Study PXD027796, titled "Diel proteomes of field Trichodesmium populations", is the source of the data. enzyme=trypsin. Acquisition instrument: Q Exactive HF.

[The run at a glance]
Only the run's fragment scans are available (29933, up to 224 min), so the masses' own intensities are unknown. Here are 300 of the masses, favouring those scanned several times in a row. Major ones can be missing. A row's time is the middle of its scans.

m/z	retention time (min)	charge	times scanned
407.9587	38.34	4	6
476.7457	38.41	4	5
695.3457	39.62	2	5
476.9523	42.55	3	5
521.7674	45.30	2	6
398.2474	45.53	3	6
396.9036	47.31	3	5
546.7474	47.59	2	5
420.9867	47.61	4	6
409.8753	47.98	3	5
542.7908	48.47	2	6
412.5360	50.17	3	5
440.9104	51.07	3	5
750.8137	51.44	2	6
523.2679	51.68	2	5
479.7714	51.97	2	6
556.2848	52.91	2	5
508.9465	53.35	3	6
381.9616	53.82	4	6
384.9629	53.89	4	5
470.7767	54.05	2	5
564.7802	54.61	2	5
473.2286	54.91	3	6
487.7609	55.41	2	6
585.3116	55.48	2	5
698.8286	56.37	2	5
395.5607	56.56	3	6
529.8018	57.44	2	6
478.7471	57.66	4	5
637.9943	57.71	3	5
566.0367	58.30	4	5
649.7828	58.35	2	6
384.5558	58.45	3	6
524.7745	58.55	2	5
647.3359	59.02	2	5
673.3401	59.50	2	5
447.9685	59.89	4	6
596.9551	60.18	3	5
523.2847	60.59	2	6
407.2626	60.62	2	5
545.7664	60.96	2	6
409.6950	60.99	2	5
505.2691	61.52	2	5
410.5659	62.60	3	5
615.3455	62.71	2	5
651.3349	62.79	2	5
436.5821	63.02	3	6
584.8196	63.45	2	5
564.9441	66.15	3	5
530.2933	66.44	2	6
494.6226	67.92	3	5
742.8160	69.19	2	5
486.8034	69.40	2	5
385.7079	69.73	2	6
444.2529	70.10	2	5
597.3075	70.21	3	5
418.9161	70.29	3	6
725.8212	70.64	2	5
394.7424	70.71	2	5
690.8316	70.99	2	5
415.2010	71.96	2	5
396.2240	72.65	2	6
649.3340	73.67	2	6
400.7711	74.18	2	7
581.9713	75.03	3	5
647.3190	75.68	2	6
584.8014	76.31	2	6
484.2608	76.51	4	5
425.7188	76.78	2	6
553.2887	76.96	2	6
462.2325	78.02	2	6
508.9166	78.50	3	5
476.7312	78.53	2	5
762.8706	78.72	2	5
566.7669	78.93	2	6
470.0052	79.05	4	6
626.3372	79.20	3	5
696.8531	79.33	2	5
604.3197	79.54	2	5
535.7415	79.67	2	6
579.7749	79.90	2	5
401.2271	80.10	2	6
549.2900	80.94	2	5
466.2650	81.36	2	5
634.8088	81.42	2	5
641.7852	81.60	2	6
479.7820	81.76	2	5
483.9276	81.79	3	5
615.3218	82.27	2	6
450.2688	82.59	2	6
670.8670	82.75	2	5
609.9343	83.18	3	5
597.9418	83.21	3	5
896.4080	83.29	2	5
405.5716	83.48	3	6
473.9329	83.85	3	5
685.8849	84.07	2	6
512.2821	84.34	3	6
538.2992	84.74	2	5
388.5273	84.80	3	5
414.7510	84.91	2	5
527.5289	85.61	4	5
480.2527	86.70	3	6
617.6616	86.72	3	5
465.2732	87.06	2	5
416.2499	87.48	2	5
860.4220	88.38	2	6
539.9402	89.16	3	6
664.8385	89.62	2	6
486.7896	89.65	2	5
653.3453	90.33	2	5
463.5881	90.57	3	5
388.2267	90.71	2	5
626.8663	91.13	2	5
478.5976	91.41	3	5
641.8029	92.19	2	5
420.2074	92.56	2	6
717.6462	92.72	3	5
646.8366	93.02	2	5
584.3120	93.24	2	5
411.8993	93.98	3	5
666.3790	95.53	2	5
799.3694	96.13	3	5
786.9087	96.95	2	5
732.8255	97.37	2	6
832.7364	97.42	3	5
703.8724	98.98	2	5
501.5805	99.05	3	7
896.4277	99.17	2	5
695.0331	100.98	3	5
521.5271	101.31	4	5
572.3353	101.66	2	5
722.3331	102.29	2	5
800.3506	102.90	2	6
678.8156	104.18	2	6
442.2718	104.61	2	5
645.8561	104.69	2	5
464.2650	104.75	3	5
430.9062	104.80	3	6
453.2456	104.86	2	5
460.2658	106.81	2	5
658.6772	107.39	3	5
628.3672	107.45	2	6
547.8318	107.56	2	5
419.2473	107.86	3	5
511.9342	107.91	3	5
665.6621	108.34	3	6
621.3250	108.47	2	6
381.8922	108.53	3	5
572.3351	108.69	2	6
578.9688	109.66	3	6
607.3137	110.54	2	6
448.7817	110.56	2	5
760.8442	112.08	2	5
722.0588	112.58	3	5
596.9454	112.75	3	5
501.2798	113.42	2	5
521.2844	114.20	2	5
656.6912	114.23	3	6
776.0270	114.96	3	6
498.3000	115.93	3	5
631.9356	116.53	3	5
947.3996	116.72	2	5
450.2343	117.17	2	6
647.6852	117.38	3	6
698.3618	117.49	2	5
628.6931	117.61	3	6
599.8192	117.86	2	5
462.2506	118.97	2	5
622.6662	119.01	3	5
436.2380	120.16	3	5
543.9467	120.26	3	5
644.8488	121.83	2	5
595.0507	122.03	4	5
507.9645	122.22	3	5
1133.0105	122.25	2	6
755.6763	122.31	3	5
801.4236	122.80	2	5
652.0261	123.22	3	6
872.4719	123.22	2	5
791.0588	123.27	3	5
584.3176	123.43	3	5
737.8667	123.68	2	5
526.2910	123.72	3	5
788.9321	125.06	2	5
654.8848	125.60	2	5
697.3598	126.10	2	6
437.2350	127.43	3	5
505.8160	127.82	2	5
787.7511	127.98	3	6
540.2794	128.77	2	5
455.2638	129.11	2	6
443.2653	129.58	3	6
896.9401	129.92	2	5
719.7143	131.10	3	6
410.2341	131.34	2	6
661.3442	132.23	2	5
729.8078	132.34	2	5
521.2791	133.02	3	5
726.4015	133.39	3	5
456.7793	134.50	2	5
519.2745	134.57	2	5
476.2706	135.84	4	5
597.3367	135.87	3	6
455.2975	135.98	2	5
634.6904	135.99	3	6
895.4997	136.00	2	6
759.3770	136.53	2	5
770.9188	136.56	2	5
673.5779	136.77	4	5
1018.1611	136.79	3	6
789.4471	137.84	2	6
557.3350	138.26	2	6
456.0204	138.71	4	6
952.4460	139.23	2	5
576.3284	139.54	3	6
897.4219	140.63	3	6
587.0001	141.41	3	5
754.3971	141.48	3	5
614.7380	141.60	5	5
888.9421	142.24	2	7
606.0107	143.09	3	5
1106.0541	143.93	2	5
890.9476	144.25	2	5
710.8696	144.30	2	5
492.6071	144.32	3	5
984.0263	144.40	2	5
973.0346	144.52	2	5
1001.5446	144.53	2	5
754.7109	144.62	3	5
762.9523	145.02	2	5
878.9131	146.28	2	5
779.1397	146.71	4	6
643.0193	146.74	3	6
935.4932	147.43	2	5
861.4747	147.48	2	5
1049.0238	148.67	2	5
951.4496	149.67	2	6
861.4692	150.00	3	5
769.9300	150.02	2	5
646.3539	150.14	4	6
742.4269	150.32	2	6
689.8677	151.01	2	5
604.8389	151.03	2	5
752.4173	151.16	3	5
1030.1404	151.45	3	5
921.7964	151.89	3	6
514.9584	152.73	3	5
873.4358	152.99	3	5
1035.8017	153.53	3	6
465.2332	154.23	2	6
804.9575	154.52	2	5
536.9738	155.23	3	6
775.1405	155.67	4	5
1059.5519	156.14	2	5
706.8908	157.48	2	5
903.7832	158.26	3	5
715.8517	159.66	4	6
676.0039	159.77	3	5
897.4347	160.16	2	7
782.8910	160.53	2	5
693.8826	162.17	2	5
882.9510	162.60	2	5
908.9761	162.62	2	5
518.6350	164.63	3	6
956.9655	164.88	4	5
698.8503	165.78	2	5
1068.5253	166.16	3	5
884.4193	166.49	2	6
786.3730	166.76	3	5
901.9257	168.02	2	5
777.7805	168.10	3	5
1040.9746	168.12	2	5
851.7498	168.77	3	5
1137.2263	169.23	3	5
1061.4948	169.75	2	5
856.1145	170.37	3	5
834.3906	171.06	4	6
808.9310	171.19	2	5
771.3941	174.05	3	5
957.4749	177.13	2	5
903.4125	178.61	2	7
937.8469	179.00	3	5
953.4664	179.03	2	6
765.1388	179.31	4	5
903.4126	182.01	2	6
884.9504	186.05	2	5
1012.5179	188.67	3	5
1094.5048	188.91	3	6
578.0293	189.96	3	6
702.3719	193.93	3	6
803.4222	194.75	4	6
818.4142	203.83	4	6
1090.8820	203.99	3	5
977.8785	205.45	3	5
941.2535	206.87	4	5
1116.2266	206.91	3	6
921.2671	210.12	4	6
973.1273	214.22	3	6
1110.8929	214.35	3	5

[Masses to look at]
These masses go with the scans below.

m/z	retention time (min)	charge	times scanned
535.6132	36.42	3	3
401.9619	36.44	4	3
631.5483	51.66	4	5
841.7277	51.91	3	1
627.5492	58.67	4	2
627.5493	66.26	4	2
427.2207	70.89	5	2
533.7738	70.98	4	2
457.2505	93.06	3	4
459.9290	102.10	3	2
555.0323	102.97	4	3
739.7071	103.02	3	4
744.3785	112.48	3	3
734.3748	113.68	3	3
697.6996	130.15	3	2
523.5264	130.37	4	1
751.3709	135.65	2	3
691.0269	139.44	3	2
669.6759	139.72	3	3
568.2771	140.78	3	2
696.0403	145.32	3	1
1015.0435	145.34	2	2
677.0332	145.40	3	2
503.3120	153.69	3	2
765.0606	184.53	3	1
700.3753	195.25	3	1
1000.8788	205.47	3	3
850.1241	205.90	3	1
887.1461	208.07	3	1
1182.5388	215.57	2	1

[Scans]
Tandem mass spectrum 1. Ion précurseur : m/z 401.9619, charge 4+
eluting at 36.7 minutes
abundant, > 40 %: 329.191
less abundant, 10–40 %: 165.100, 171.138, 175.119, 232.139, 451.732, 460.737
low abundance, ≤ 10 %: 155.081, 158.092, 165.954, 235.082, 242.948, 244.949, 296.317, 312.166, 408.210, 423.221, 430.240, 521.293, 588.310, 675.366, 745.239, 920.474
Proposed sequence: NHRLPGSTGPGTTPGR - 99%
Annotation:
  175.119 y1+ +R
  232.139 y2+ +G
  329.191 y3+ +P
  165.100 y3++
  430.240 y4+ +T
  588.310 y6+ +GT
  408.210 b3+ +NHR
  521.293 b4+ +L
  675.366 b6+ +PG
  920.474 b9+ +STG
  460.737 b9++
  158.092 y1-NH3+
  312.166 y3-NH3+
  235.082 b2-NH3+
  423.221 b8-H2O++
  451.732 b9-H2O++
  155.081 internal-PG

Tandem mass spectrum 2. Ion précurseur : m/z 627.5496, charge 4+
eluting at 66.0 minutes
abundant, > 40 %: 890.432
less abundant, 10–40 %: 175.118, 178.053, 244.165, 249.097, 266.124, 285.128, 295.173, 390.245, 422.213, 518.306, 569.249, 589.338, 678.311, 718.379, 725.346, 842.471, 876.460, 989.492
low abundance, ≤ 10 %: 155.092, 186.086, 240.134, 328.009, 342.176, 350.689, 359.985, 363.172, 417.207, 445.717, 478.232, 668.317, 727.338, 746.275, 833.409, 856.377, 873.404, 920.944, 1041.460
Proposed sequence: HQGVM[+15.9949]VGMGQKDAYVGDEAQSKR - 99%
Annotation:
  175.118 y1+ +R
  390.245 y3+ +SK
  518.306 y4+ +Q
  589.338 y5+ +A
  295.173 y5++
  718.379 y6+ +E
  240.134 y6+++
  833.409 y7+ +D
  417.207 y7++
  890.432 y8+ +G
  445.717 y8++
  989.492 y9+ +V
  266.124 b2+ +HQ
  422.213 b4+ +GV
  569.249 b5+ +M[+15.9949]
  285.128 b5++
  668.317 b6+ +V
  363.172 b7++ +G
  856.377 b8+ +M
  1041.460 b10+ +GQ
  678.311 b13++ +KDA
  350.689 y6-H2O++
  873.404 y8-NH3+
  249.097 b2-NH3+
  186.086 internal-QG
  478.232 internal-KDAY

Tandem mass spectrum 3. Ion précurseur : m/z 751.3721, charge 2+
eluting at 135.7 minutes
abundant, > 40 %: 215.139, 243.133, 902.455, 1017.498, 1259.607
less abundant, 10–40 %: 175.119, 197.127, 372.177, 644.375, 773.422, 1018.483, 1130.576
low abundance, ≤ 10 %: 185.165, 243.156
Proposed sequence: LEELDEELAVE[+57.0215]R - 70% or another sequence or form - 30%
Annotation:
  175.119 y1+ +R
  644.375 y5+
  773.422 y6+ +E
  902.455 y7+ +E
  1017.498 y8+ +D
  1130.576 y9+ +L
  1259.607 y10+ +E
  243.133 b2+ +LE
  372.177 b3+ +E
  215.139 a2+

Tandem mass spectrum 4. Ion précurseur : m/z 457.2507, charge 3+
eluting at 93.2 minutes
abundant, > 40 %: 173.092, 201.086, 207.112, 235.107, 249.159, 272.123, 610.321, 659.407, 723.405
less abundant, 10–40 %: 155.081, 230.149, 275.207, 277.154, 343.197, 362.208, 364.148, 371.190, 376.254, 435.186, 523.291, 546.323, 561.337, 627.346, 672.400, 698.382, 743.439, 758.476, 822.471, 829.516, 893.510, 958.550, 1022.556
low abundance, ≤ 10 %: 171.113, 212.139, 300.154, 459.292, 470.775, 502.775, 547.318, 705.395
Proposed sequence: IYAEAVLSM[+15.9949]TKK - 99%
Annotation:
  275.207 y2+ +KK
  376.254 y3+ +T
  523.291 y4+ +M[+15.9949]
  610.321 y5+ +S
  723.405 y6+ +L
  362.208 y6++
  822.471 y7+ +V
  893.510 y8+ +A
  1022.556 y9+ +E
  277.154 b2+ +IY
  459.292 y4-CH4SO+
  546.323 y5-CH4SO+
  659.407 y6-CH4SO+
  705.395 y6-H2O+
  758.476 y7-CH4SO+
  829.516 y8-CH4SO+
  958.550 y9-CH4SO+
  502.775 y9-H2O++
  249.159 a2+
  272.123 internal-AEA
  300.154 internal-EAV
  364.148 internal-YAE
  371.190 internal-AEAV
  435.186 internal-YAEA

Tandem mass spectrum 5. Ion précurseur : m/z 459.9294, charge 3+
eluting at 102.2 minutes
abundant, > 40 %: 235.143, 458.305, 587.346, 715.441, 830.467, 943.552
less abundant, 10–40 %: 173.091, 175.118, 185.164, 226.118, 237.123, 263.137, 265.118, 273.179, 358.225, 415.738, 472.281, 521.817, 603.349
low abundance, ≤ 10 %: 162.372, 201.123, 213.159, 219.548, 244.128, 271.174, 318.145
Proposed sequence: ATYVIDKEGIIR - 99%
Annotation:
  175.118 y1+ +R
  458.305 y4+ +GII
  587.346 y5+ +E
  715.441 y6+ +K
  358.225 y6++
  830.467 y7+ +D
  415.738 y7++
  943.552 y8+ +I
  472.281 y8++
  521.817 y9++ +V
  603.349 y10++ +Y
  173.091 b2+ +AT
  271.174 y2-NH3+
  318.145 b3-H2O+
  185.164 internal-VI-CO
  213.159 internal-VI
  235.143 internal-YV-CO
  237.123 internal-TY-CO
  244.128 internal-DK
  263.137 internal-YV
  265.118 internal-TY

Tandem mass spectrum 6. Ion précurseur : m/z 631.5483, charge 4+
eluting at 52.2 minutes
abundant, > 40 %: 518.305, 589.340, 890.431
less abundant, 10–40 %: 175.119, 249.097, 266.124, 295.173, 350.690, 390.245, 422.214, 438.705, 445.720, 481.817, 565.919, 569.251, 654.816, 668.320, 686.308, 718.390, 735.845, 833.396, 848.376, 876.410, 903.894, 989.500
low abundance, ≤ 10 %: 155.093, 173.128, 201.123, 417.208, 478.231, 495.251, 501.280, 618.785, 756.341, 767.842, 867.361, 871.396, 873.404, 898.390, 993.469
Proposed sequence: no peptide assigned

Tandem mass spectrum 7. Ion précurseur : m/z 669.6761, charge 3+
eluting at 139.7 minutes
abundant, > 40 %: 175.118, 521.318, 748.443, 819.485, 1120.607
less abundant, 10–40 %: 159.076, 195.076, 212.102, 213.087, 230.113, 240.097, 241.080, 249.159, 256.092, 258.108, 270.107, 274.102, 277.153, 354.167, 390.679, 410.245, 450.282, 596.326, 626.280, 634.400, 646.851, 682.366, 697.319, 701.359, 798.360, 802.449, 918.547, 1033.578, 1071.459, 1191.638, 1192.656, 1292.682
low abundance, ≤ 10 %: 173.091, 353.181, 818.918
Proposed sequence: QELGTDATASDVANLAFKR - 99%
Annotation:
  175.118 y1+ +R
  450.282 y3+ +FK
  521.318 y4+ +A
  634.400 y5+ +L
  748.443 y6+ +N
  819.485 y7+ +A
  410.245 y7++
  918.547 y8+ +V
  1033.578 y9+ +D
  1120.607 y10+ +S
  1191.638 y11+ +A
  596.326 y11++
  1292.682 y12+ +T
  646.851 y12++
  682.366 y13++ +A
  818.918 y16++ +GTD
  258.108 b2+ +QE
  802.449 y7-NH3+
  240.097 b2-H2O+
  241.080 b2-NH3+
  353.181 b3-H2O+
  354.167 b3-NH3+
  626.280 b6-H2O+
  697.319 b7-H2O+
  798.360 b8-H2O+
  1071.459 b11-H2O+
  230.113 a2+
  159.076 internal-GT
  173.091 internal-AT
  256.092 internal-GTD-H2O
  274.102 internal-GTD

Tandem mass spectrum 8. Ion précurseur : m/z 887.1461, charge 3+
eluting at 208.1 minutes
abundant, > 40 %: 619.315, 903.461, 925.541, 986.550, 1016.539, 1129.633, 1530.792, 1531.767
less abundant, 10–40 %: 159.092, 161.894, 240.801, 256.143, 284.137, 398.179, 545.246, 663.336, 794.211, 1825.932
Proposed sequence: HEPVGVVGQIIPWNFPLLMQAWK - 90%
Annotation:
  663.336 y5+
  986.550 y8+ +PLL
  1530.792 y12+
  619.315 b6+
  903.461 b9+ +VGQ
  1016.539 b10+ +I
  1129.633 b11+ +I
  256.143 internal-PW-CO
  284.137 internal-PW
  398.179 internal-PWN
  545.246 internal-PWNF
  159.092 immonium W

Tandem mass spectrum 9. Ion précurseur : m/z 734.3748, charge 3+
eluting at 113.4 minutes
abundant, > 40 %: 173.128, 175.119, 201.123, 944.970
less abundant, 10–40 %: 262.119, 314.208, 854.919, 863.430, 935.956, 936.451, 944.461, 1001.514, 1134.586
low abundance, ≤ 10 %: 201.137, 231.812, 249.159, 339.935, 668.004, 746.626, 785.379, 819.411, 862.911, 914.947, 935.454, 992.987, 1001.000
Proposed sequence: no peptide assigned

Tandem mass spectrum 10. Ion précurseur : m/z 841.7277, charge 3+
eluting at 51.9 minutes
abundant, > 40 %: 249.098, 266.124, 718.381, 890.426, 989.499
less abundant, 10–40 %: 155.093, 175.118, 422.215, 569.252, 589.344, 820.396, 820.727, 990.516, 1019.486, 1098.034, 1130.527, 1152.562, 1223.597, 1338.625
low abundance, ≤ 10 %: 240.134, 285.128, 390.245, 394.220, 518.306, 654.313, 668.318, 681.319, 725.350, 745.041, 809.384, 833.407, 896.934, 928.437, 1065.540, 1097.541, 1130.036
Compared with scan 2, this peptide measures about 15.99 Da heavier. The peaks in common include that scan's y1+, y3+, y4+, y5+, y6+, y7+, y8+ and y9+.
Proposed sequence: HQGVM[+15.9949]VGM[+15.9949]GQKDAYVGDEAQSKR - 99%
Annotation:
  175.118 y1+ +R
  390.245 y3+ +SK
  518.306 y4+ +Q
  589.344 y5+ +A
  718.381 y6+ +E
  833.407 y7+ +D
  890.426 y8+ +G
  989.499 y9+ +V
  1152.562 y10+ +Y
  1223.597 y11+ +A
  1338.625 y12+ +D
  928.437 y17++
  266.124 b2+ +HQ
  422.215 b4+ +GV
  569.252 b5+ +M[+15.9949]
  285.128 b5++
  668.318 b6+ +V
  725.350 b7+ +G
  249.098 b2-NH3+
  394.220 a4+
  820.396 precursor-CH4SO+++
  820.727 precursor-CH4SO+++ iso1

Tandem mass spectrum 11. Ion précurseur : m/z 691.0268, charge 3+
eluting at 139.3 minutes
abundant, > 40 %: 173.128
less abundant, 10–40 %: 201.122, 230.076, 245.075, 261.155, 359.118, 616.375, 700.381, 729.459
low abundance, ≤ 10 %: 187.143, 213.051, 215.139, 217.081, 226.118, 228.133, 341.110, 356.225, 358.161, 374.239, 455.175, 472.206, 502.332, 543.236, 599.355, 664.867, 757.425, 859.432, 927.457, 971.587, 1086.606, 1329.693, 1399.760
Proposed sequence: SLNDEIANQDE[+14.0157]VINKLNK - 80% or SLNDEIANQD[+14.0157]EVINKLNK - 5%
The doubt is over which residue is modified.
Annotation, assuming the first:
  261.155 y2+ +NK
  374.239 y3+ +L
  502.332 y4+ +K
  616.375 y5+ +N
  729.459 y6+ +I
  971.587 y8+ +E[+14.0157]V
  1086.606 y9+ +D
  664.867 y11++ +NQ
  1399.760 y12+ +A
  700.381 y12++
  201.122 b2+ +SL
  599.355 y5-NH3+
  927.457 y16-NH3++
  173.128 a2+
  217.081 internal-DE-CO
  228.133 internal-LN
  230.076 internal-ND
  245.075 internal-DE
  341.110 internal-NDE-H2O
  358.161 internal-DEI
  359.118 internal-NDE
  472.206 internal-LNDE

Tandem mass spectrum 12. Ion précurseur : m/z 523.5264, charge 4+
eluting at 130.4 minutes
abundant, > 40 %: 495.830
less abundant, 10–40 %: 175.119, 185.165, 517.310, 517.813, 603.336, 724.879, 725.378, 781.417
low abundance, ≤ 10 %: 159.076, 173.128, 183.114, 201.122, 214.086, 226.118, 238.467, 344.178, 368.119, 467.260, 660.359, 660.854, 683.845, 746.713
Proposed sequence: SAENKLENGDITVREFIR - 90%
Annotation:
  175.119 y1+ +R
  517.310 y8++
  603.336 y10++ +GD
  660.359 y11++ +N
  724.879 y12++ +E
  781.417 y13++ +L
  159.076 b2+ +SA
  517.813 y8++ iso1
  725.378 y12++ iso1

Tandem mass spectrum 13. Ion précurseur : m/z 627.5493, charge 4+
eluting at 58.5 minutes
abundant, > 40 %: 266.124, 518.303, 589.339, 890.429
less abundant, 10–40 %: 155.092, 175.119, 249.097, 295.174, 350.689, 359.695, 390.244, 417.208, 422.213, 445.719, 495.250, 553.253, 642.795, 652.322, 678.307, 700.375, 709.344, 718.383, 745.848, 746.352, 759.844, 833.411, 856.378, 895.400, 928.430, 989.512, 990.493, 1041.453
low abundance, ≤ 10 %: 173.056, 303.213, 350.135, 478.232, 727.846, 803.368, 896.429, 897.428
The same precursor as scan 2, but 7 min earlier. A modification may sit on another residue here, which would move the fragments between the two sites. Recurring here: that scan's y4+, y5+, y5++, y6+, y7+, y7++, y8+ and y8++.
Proposed sequence: HQGVMVGM[+15.9949]GQKDAYVGDEAQSKR - 98%
Annotation:
  175.119 y1+ +R
  303.213 y2+ +K
  390.244 y3+ +S
  518.303 y4+ +Q
  589.339 y5+ +A
  295.174 y5++
  718.383 y6+ +E
  359.695 y6++
  833.411 y7+ +D
  417.208 y7++
  890.429 y8+ +G
  445.719 y8++
  495.250 y9++ +V
  928.430 y17++
  266.124 b2+ +HQ
  422.213 b4+ +GV
  553.253 b5+ +M
  652.322 b6+ +V
  709.344 b7+ +G
  856.378 b8+ +M[+15.9949]
  1041.453 b10+ +GQ
  642.795 b12++ +KD
  678.307 b13++ +A
  759.844 b14++ +Y
  895.400 b17++ +VGD
  700.375 y6-H2O+
  350.689 y6-H2O++
  896.429 y17-CH4SO++
  249.097 b2-NH3+
  173.056 internal-GD
  350.135 internal-DAY

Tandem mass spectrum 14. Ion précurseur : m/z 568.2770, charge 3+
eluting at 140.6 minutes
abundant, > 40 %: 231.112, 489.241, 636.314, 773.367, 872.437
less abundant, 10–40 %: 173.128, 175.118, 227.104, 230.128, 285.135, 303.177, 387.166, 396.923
Proposed sequence: QFEPESIVHFGEQR - 90%
Annotation:
  175.118 y1+ +R
  303.177 y2+ +Q
  489.241 y4+ +GE
  636.314 y5+ +F
  773.367 y6+ +H
  872.437 y7+ +V
  387.166 b3-H2O+
  227.104 internal-EP
  285.135 internal-HF

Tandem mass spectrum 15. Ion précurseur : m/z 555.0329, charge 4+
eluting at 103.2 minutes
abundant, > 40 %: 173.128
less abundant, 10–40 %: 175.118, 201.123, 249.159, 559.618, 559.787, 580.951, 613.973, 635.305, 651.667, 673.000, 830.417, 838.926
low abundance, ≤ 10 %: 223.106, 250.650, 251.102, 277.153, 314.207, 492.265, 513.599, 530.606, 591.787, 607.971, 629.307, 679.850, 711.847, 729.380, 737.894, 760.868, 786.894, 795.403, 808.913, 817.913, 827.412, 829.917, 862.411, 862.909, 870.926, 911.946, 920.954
Proposed sequence: SLLYSDITRPGGNM[+15.9949]YTTRR - 35% or SLLYSDVTRPGGNM[+15.9949]YTTR[+14.0157]R - 20% or another sequence or form - 45%
Annotation, assuming the first:
  175.118 y1+ +R
  513.599 y13+++
  827.412 y14++ +D
  870.926 y15++ +S
  580.951 y15+++
  635.305 y16+++ +Y
  673.000 y17+++ +L
  201.123 b2+ +SL
  314.207 b3+ +L
  795.403 y14-CH4SO++
  838.926 y15-CH4SO++
  862.411 y15-NH3++
  173.128 a2+
  223.106 internal-YS-CO
  249.159 internal-LY-CO
  251.102 internal-YS
  277.153 internal-LY
  862.909 y15-NH3++ iso1

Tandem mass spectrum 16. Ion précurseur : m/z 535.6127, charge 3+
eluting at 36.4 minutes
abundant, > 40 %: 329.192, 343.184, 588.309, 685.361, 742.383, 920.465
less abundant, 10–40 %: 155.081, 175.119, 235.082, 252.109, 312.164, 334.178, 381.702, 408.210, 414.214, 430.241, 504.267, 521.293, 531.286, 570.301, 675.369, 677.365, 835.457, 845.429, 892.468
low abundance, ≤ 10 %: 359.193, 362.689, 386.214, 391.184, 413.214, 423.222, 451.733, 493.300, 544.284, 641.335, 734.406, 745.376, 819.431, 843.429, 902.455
Same neutral mass as scan 1, in a different charge state and at about the same time. Recurring here: that scan's b3+, b4+, b6+, b9+, y1+, y3+, y4+ and y6+.
Proposed sequence: NHRLPGSTGPGTTPGR - 99%
Annotation:
  175.119 y1+ +R
  329.192 y3+ +PG
  430.241 y4+ +T
  531.286 y5+ +T
  588.309 y6+ +G
  685.361 y7+ +P
  343.184 y7++
  742.383 y8+ +G
  843.429 y9+ +T
  677.365 y14++
  252.109 b2+ +NH
  408.210 b3+ +R
  521.293 b4+ +L
  675.369 b6+ +PG
  381.702 b7++ +S
  920.465 b9+ +TG
  312.164 y3-NH3+
  413.214 y4-NH3+
  570.301 y6-H2O+
  334.178 y7-H2O++
  362.689 y8-H2O++
  235.082 b2-NH3+
  391.184 b3-NH3+
  504.267 b4-NH3+
  745.376 b7-NH3+
  845.429 b8-H2O+
  423.222 b8-H2O++
  902.455 b9-H2O+
  451.733 b9-H2O++
  493.300 a4+
  892.468 a9+
  155.081 internal-PG

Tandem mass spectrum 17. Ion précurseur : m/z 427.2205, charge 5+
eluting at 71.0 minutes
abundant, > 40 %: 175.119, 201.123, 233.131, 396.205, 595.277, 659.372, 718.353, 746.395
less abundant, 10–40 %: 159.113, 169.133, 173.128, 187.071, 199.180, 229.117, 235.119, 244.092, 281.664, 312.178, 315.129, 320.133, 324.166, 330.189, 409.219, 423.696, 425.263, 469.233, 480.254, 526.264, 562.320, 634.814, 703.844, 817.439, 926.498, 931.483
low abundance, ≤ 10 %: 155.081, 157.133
Proposed sequence: AGADIISVHAEHNASPHLHR - 99%
Annotation:
  175.119 y1+ +R
  312.178 y2+ +H
  425.263 y3+ +L
  562.320 y4+ +H
  281.664 y4++
  659.372 y5+ +P
  330.189 y5++
  746.395 y6+ +S
  817.439 y7+ +A
  409.219 y7++
  931.483 y8+ +N
  634.814 y11++ +AEH
  469.233 y12+++ +H
  315.129 b4+
  526.264 y9-NH3++
  173.128 internal-IS-CO
  187.071 internal-AD
  201.123 internal-IS
  229.117 internal-DI
  235.119 internal-PH
  244.092 internal-GAD
  324.166 internal-SVH

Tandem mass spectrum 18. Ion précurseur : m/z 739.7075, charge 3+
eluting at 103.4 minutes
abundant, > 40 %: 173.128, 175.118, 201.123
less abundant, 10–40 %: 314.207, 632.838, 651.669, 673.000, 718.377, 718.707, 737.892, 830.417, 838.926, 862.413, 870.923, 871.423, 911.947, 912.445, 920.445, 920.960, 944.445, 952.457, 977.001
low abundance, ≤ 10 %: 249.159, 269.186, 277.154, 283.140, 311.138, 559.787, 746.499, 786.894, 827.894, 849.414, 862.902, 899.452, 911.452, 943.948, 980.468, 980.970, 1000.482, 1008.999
Proposed sequence: not identified

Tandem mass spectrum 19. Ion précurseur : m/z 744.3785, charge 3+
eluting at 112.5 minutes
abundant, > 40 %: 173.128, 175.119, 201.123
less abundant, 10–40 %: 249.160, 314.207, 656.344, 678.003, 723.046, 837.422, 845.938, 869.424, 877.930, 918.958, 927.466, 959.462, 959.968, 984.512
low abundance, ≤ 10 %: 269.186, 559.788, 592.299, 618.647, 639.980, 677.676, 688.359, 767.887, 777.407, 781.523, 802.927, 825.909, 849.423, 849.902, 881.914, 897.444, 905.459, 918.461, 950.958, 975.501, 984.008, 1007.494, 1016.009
Proposed sequence: SLLYSDVTR[+14.0157]P[+15.9949]GGNMYTTR[+14.0157]R - 15% or SLLYSD[+14.0157]VTR[+14.0157]PGGNM[+15.9949]YTTRR - 10% or SLLYSD[+14.0157]VTRPGGNM[+15.9949]YTTR[+14.0157]R - 10% or SLLYSDVTR[+14.0157]PGGNM[+15.9949]YTTR[+14.0157]R - 5% or another sequence or form - 60%
The doubt is over which residue is modified.
Annotation, assuming the first:
  175.119 y1+ +R
  877.930 y15++
  959.462 y16++ +Y
  639.980 y16+++
  1016.009 y17++ +L
  677.676 y17+++
  201.123 b2+ +SL
  314.207 b3+ +L
  825.909 y14-NH3++
  869.424 y15-NH3++
  950.958 y16-NH3++
  1007.494 y17-NH3++
  173.128 a2+
  959.968 y16++ iso1

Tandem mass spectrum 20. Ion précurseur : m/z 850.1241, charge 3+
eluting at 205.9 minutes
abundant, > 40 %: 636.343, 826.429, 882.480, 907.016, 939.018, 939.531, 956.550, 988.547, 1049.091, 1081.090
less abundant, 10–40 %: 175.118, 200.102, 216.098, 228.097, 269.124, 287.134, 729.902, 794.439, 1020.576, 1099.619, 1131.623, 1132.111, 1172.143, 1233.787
Proposed sequence: AAGSTGQVLLQLLEM[+15.9949]RLDNTVFR - 90%
Annotation:
  175.118 y1+ +R
  636.343 y5+
  882.480 y14++
  939.018 y15++ +L
  988.547 y16++ +V
  1081.090 y18++ +GQ
  1131.623 y19++ +T
  200.102 b3+ +AAG
  287.134 b4+ +S
  907.016 y15-CH4SO++
  956.550 y16-CH4SO++
  1049.091 y18-CH4SO++
  1099.619 y19-CH4SO++
  269.124 b4-H2O+
  216.098 internal-NT

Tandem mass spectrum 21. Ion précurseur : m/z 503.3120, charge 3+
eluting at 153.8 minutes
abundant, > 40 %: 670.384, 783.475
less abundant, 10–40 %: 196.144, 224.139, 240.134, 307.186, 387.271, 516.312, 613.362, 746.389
Proposed sequence: QILEKLLGPELVR - 90%
Annotation:
  387.271 y3+ +LVR
  516.312 y4+ +E
  613.362 y5+ +P
  307.186 y5++
  670.384 y6+ +G
  783.475 y7+ +L
  224.139 b2-H2O+

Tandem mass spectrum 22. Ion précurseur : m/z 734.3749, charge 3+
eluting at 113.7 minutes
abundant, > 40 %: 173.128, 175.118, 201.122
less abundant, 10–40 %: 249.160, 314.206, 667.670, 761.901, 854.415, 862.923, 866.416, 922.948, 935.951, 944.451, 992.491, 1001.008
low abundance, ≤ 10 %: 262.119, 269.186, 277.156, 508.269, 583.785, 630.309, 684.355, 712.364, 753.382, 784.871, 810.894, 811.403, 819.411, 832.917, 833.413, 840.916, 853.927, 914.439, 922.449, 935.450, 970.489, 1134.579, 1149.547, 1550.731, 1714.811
Proposed sequence: SLLYSDVTRPGGNMYTTR[+14.0157]R - 60% or SLLYSDITRPGGNMYTTRR - 10% or another sequence or form - 30%
Annotation, assuming the first:
  175.118 y1+ +R
  583.785 y10++
  712.364 y12++ +TR
  761.901 y13++ +V
  819.411 y14++ +D
  862.923 y15++ +S
  944.451 y16++ +Y
  1001.008 y17++ +L
  667.670 y17+++
  201.122 b2+ +SL
  314.206 b3+ +L
  1149.547 y10-NH3+
  753.382 y13-NH3++
  810.894 y14-NH3++
  853.927 y15-H2O++
  854.415 y15-NH3++
  935.450 y16-H2O++
  935.951 y16-NH3++
  992.491 y17-NH3++
  173.128 a2+

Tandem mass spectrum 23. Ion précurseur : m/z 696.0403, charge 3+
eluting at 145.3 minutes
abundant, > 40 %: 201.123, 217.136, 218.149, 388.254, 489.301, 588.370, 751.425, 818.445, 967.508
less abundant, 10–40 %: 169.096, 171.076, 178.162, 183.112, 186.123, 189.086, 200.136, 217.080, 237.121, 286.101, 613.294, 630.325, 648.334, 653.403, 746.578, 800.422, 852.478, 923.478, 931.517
Proposed sequence: [+57.0215]-EVYKALGISTDTYVTGLAK - 45% or E[+57.0215]VYKALGISTDTYVTGLAK - 15% or EVYK[+57.0215]ALGISTDTYVTGLAK - 10% or another sequence or form - 30%
The doubt is over which residue is modified.
Annotation, assuming the first:
  218.149 y2+ +AK
  388.254 y4+ +GL
  489.301 y5+ +T
  588.370 y6+ +V
  751.425 y7+ +Y
  852.478 y8+ +T
  967.508 y9+ +D
  648.334 b5+
  818.445 b7+ +LG
  931.517 b8+ +I
  201.123 y2-NH3+
  630.325 b5-H2O+
  800.422 b7-H2O+
  171.076 internal-ST-H2O
  189.086 internal-ST
  217.080 internal-TD

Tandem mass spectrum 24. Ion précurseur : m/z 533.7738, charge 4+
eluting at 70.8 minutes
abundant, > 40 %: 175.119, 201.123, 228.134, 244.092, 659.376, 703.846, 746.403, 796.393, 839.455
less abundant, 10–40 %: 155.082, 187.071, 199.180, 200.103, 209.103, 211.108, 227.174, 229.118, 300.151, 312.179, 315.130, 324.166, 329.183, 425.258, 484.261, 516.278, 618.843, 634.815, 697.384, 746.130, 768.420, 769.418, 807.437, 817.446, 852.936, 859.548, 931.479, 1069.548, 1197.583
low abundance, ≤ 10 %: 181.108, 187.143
Same neutral mass as scan 17, in a different charge state and at about the same time. Recurring here: that scan's y1+, y2+, y3+, y5+, y6+, y7+, y8+ and y11++.
Proposed sequence: AGADIISVHAEHNASPHLHR - 99%
Annotation:
  175.119 y1+ +R
  312.179 y2+ +H
  425.258 y3+ +L
  659.376 y5+ +PH
  746.403 y6+ +S
  817.446 y7+ +A
  931.479 y8+ +N
  1197.583 y10+ +EH
  634.815 y11++ +A
  796.393 y14++ +SVH
  852.936 y15++ +I
  200.103 b3+ +AGA
  315.130 b4+ +D
  244.092 internal-GAD
  324.166 internal-SVH

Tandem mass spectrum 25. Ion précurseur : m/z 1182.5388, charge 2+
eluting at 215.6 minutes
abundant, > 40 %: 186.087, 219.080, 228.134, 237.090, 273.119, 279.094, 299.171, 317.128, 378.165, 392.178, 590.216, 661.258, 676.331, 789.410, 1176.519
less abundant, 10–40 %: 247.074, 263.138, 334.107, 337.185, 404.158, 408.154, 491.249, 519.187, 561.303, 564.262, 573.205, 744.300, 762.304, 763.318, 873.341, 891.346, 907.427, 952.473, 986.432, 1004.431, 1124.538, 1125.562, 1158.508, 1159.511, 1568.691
Proposed sequence: DMSGQAATELTAYLDYVINAMS - 90%
Annotation:
  237.090 y2+ +MS
  247.074 b2+ +DM
  334.107 b3+ +S
  519.187 b5+ +GQ
  590.216 b6+ +A
  661.258 b7+ +A
  762.304 b8+ +T
  891.346 b9+ +E
  1004.431 b10+ +L
  1176.519 b12+ +TA
  404.158 y4-H2O+
  573.205 b6-NH3+
  744.300 b8-H2O+
  873.341 b9-H2O+
  986.432 b10-H2O+
  1158.508 b12-H2O+
  219.080 a2+
  273.119 internal-SGQ
  299.171 internal-INA
  317.128 internal-NAM
  378.165 internal-DYV
  392.178 internal-YLD
  491.249 internal-LDYV
  1159.511 b12-H2O+ iso1

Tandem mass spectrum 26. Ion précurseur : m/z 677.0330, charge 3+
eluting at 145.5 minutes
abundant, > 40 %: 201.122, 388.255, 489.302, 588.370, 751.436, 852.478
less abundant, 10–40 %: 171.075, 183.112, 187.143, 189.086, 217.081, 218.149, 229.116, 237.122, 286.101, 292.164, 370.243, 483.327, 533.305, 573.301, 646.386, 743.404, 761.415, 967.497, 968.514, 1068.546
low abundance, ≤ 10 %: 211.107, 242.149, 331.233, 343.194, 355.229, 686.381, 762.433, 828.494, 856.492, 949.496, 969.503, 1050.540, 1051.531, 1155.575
Proposed sequence: EVYKALGISTDTYVTGLAK - 99%
Annotation:
  218.149 y2+ +AK
  331.233 y3+ +L
  388.255 y4+ +G
  489.302 y5+ +T
  588.370 y6+ +V
  751.436 y7+ +Y
  852.478 y8+ +T
  967.497 y9+ +D
  1068.546 y10+ +T
  1155.575 y11+ +S
  229.116 b2+ +EV
  761.415 b7+
  370.243 y4-H2O+
  949.496 y9-H2O+
  1050.540 y10-H2O+
  1051.531 y10-NH3+
  211.107 b2-H2O+
  573.301 b5-H2O+
  686.381 b6-H2O+
  743.404 b7-H2O+
  856.492 b8-H2O+
  201.122 a2+
  171.075 internal-ST-H2O
  189.086 internal-ST
  217.081 internal-TD
  242.149 internal-ALG
  292.164 internal-YK
  343.194 internal-TGLA
  355.229 internal-ALGI

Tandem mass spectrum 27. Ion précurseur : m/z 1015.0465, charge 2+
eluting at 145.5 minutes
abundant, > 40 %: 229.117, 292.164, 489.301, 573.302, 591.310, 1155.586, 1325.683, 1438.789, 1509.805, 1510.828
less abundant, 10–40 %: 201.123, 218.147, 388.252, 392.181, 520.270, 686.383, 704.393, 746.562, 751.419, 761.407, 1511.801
The same neutral mass as scan 26, at another charge and at about the same time. Shared peaks include that scan's b2+, b7+, y2+, y4+, y5+, y7+ and y11+.
Proposed sequence: EVYKALGISTDTYVTGLAK - 99%
Annotation:
  218.147 y2+ +AK
  388.252 y4+ +GL
  489.301 y5+ +T
  751.419 y7+ +YV
  1155.586 y11+
  1325.683 y13+ +GI
  1438.789 y14+ +L
  1509.805 y15+ +A
  229.117 b2+ +EV
  392.181 b3+ +Y
  520.270 b4+ +K
  591.310 b5+ +A
  704.393 b6+ +L
  761.407 b7+ +G
  573.302 b5-H2O+
  686.383 b6-H2O+
  201.123 a2+
  292.164 internal-YK

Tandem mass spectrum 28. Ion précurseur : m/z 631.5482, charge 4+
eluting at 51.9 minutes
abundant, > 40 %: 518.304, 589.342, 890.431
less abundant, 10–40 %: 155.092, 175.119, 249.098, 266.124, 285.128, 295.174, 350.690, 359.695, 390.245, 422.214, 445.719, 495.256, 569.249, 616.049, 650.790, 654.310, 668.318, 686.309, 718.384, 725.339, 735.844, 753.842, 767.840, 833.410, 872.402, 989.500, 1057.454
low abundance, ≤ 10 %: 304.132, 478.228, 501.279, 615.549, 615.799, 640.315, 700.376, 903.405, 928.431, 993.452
Same neutral mass as scan 10, at another charge and at about the same time. The peaks in common include that scan's y3+, y4+, y5+, y6+, y7+, y8+, y9+ and y17++.
Proposed sequence: HQGVM[+15.9949]VGM[+15.9949]GQKDAYVGDEAQSKR - 95%
Annotation:
  175.119 y1+ +R
  390.245 y3+ +SK
  518.304 y4+ +Q
  589.342 y5+ +A
  295.174 y5++
  718.384 y6+ +E
  359.695 y6++
  833.410 y7+ +D
  890.431 y8+ +G
  445.719 y8++
  989.500 y9+ +V
  495.256 y9++
  928.431 y17++
  266.124 b2+ +HQ
  422.214 b4+ +GV
  569.249 b5+ +M[+15.9949]
  285.128 b5++
  668.318 b6+ +V
  725.339 b7+ +G
  1057.454 b10+ +M[+15.9949]GQ
  650.790 b12++ +KD
  686.309 b13++ +A
  767.840 b14++ +Y
  903.405 b17++ +VGD
  501.279 y4-NH3+
  700.376 y6-H2O+
  350.690 y6-H2O++
  249.098 b2-NH3+
  993.452 b10-CH4SO+
  615.549 precursor-CH4SO++++
  304.132 internal-GVM[+15.9949]
  478.228 internal-KDAY
  615.799 precursor-CH4SO++++ iso1
  616.049 precursor-CH4SO++++ iso2

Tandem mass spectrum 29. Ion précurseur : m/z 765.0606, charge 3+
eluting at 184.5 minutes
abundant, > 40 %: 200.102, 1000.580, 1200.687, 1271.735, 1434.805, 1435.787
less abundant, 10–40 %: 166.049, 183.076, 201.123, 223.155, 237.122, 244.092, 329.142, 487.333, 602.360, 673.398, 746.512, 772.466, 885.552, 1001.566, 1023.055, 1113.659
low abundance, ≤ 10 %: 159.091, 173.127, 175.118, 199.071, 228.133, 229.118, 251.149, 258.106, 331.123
Proposed sequence: AQESSENLYASIDLVADKIAR - 99%
Annotation:
  175.118 y1+ +R
  487.333 y4+ +KIA
  602.360 y5+ +D
  673.398 y6+ +A
  772.466 y7+ +V
  885.552 y8+ +L
  1000.580 y9+ +D
  1113.659 y10+ +I
  1200.687 y11+ +S
  1271.735 y12+ +A
  1434.805 y13+ +Y
  200.102 b2+ +AQ
  329.142 b3+ +E
  183.076 b2-NH3+
  173.127 internal-SI-CO
  201.123 internal-SI
  228.133 internal-NL
  229.118 internal-ID
  244.092 internal-EN
  258.106 internal-QE
  331.123 internal-SEN

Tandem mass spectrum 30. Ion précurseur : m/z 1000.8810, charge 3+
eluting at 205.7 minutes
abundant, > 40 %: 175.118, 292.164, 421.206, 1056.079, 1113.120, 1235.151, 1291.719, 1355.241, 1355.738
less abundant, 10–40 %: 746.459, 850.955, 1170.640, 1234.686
Proposed sequence: no reliable match

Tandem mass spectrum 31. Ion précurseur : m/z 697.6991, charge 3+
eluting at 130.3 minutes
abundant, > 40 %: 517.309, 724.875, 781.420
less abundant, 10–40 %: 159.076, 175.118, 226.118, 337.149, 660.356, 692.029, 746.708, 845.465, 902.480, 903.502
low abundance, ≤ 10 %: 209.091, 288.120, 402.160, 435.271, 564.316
The same neutral mass as scan 12, at another charge and at about the same time. Recurring here: that scan's b2+, y1+, y8++, y11++, y12++ and y13++.
Proposed sequence: SAENKLENGDITVREFIR - 99%
Annotation:
  175.118 y1+ +R
  435.271 y3+ +FI
  564.316 y4+ +E
  517.309 y8++
  660.356 y11++ +NGD
  724.875 y12++ +E
  781.420 y13++ +L
  845.465 y14++ +K
  902.480 y15++ +N
  159.076 b2+ +SA
  288.120 b3+ +E
  402.160 b4+ +N
  903.502 y7-NH3+
  692.029 precursor-NH3+++

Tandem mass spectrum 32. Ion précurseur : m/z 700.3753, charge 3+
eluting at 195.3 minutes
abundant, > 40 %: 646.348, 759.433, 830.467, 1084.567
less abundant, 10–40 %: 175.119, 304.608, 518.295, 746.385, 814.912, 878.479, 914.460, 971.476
Proposed sequence: DDLETRLAGLNAAIQTIER - 99%
Annotation:
  175.119 y1+ +R
  518.295 y4+ +TIE
  646.348 y5+ +Q
  759.433 y6+ +I
  830.467 y7+ +A
  878.479 y16++
  914.460 b8+
  971.476 b9+ +G
  1084.567 b10+ +L

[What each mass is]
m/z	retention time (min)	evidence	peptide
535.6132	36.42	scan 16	NHRLPGSTGPGTTPGR
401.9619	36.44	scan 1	NHRLPGSTGPGTTPGR
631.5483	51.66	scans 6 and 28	HQGVM[+15.9949]VGM[+15.9949]GQKDAYVGDEAQSKR
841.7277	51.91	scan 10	HQGVM[+15.9949]VGM[+15.9949]GQKDAYVGDEAQSKR
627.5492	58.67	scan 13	HQGVMVGM[+15.9949]GQKDAYVGDEAQSKR
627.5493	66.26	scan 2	HQGVM[+15.9949]VGMGQKDAYVGDEAQSKR
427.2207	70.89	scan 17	AGADIISVHAEHNASPHLHR
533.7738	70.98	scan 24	AGADIISVHAEHNASPHLHR
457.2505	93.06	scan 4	IYAEAVLSM[+15.9949]TKK
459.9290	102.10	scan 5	ATYVIDKEGIIR
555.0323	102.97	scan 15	SLLYSDITRPGGNM[+15.9949]YTTRR (only a guess)
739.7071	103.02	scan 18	no label
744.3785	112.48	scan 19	SLLYSDVTR[+14.0157]P[+15.9949]GGNMYTTR[+14.0157]R (only a guess)
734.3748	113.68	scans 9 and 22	SLLYSDVTRPGGNMYTTR[+14.0157]R (uncertain)
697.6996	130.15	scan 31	SAENKLENGDITVREFIR
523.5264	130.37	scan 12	SAENKLENGDITVREFIR
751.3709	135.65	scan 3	LEELDEELAVE[+57.0215]R (uncertain)
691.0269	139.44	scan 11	SLNDEIANQDE[+14.0157]VINKLNK (site uncertain)
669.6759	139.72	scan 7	QELGTDATASDVANLAFKR
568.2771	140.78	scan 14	QFEPESIVHFGEQR
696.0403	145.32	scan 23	[+57.0215]-EVYKALGISTDTYVTGLAK (only a guess)
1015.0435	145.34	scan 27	EVYKALGISTDTYVTGLAK
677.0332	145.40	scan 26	EVYKALGISTDTYVTGLAK
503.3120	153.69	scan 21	QILEKLLGPELVR
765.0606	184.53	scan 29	AQESSENLYASIDLVADKIAR
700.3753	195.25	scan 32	DDLETRLAGLNAAIQTIER
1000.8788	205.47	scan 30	no label
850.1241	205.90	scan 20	AAGSTGQVLLQLLEM[+15.9949]RLDNTVFR
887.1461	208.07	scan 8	HEPVGVVGQIIPWNFPLLMQAWK
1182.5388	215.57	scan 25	DMSGQAATELTAYLDYVINAMS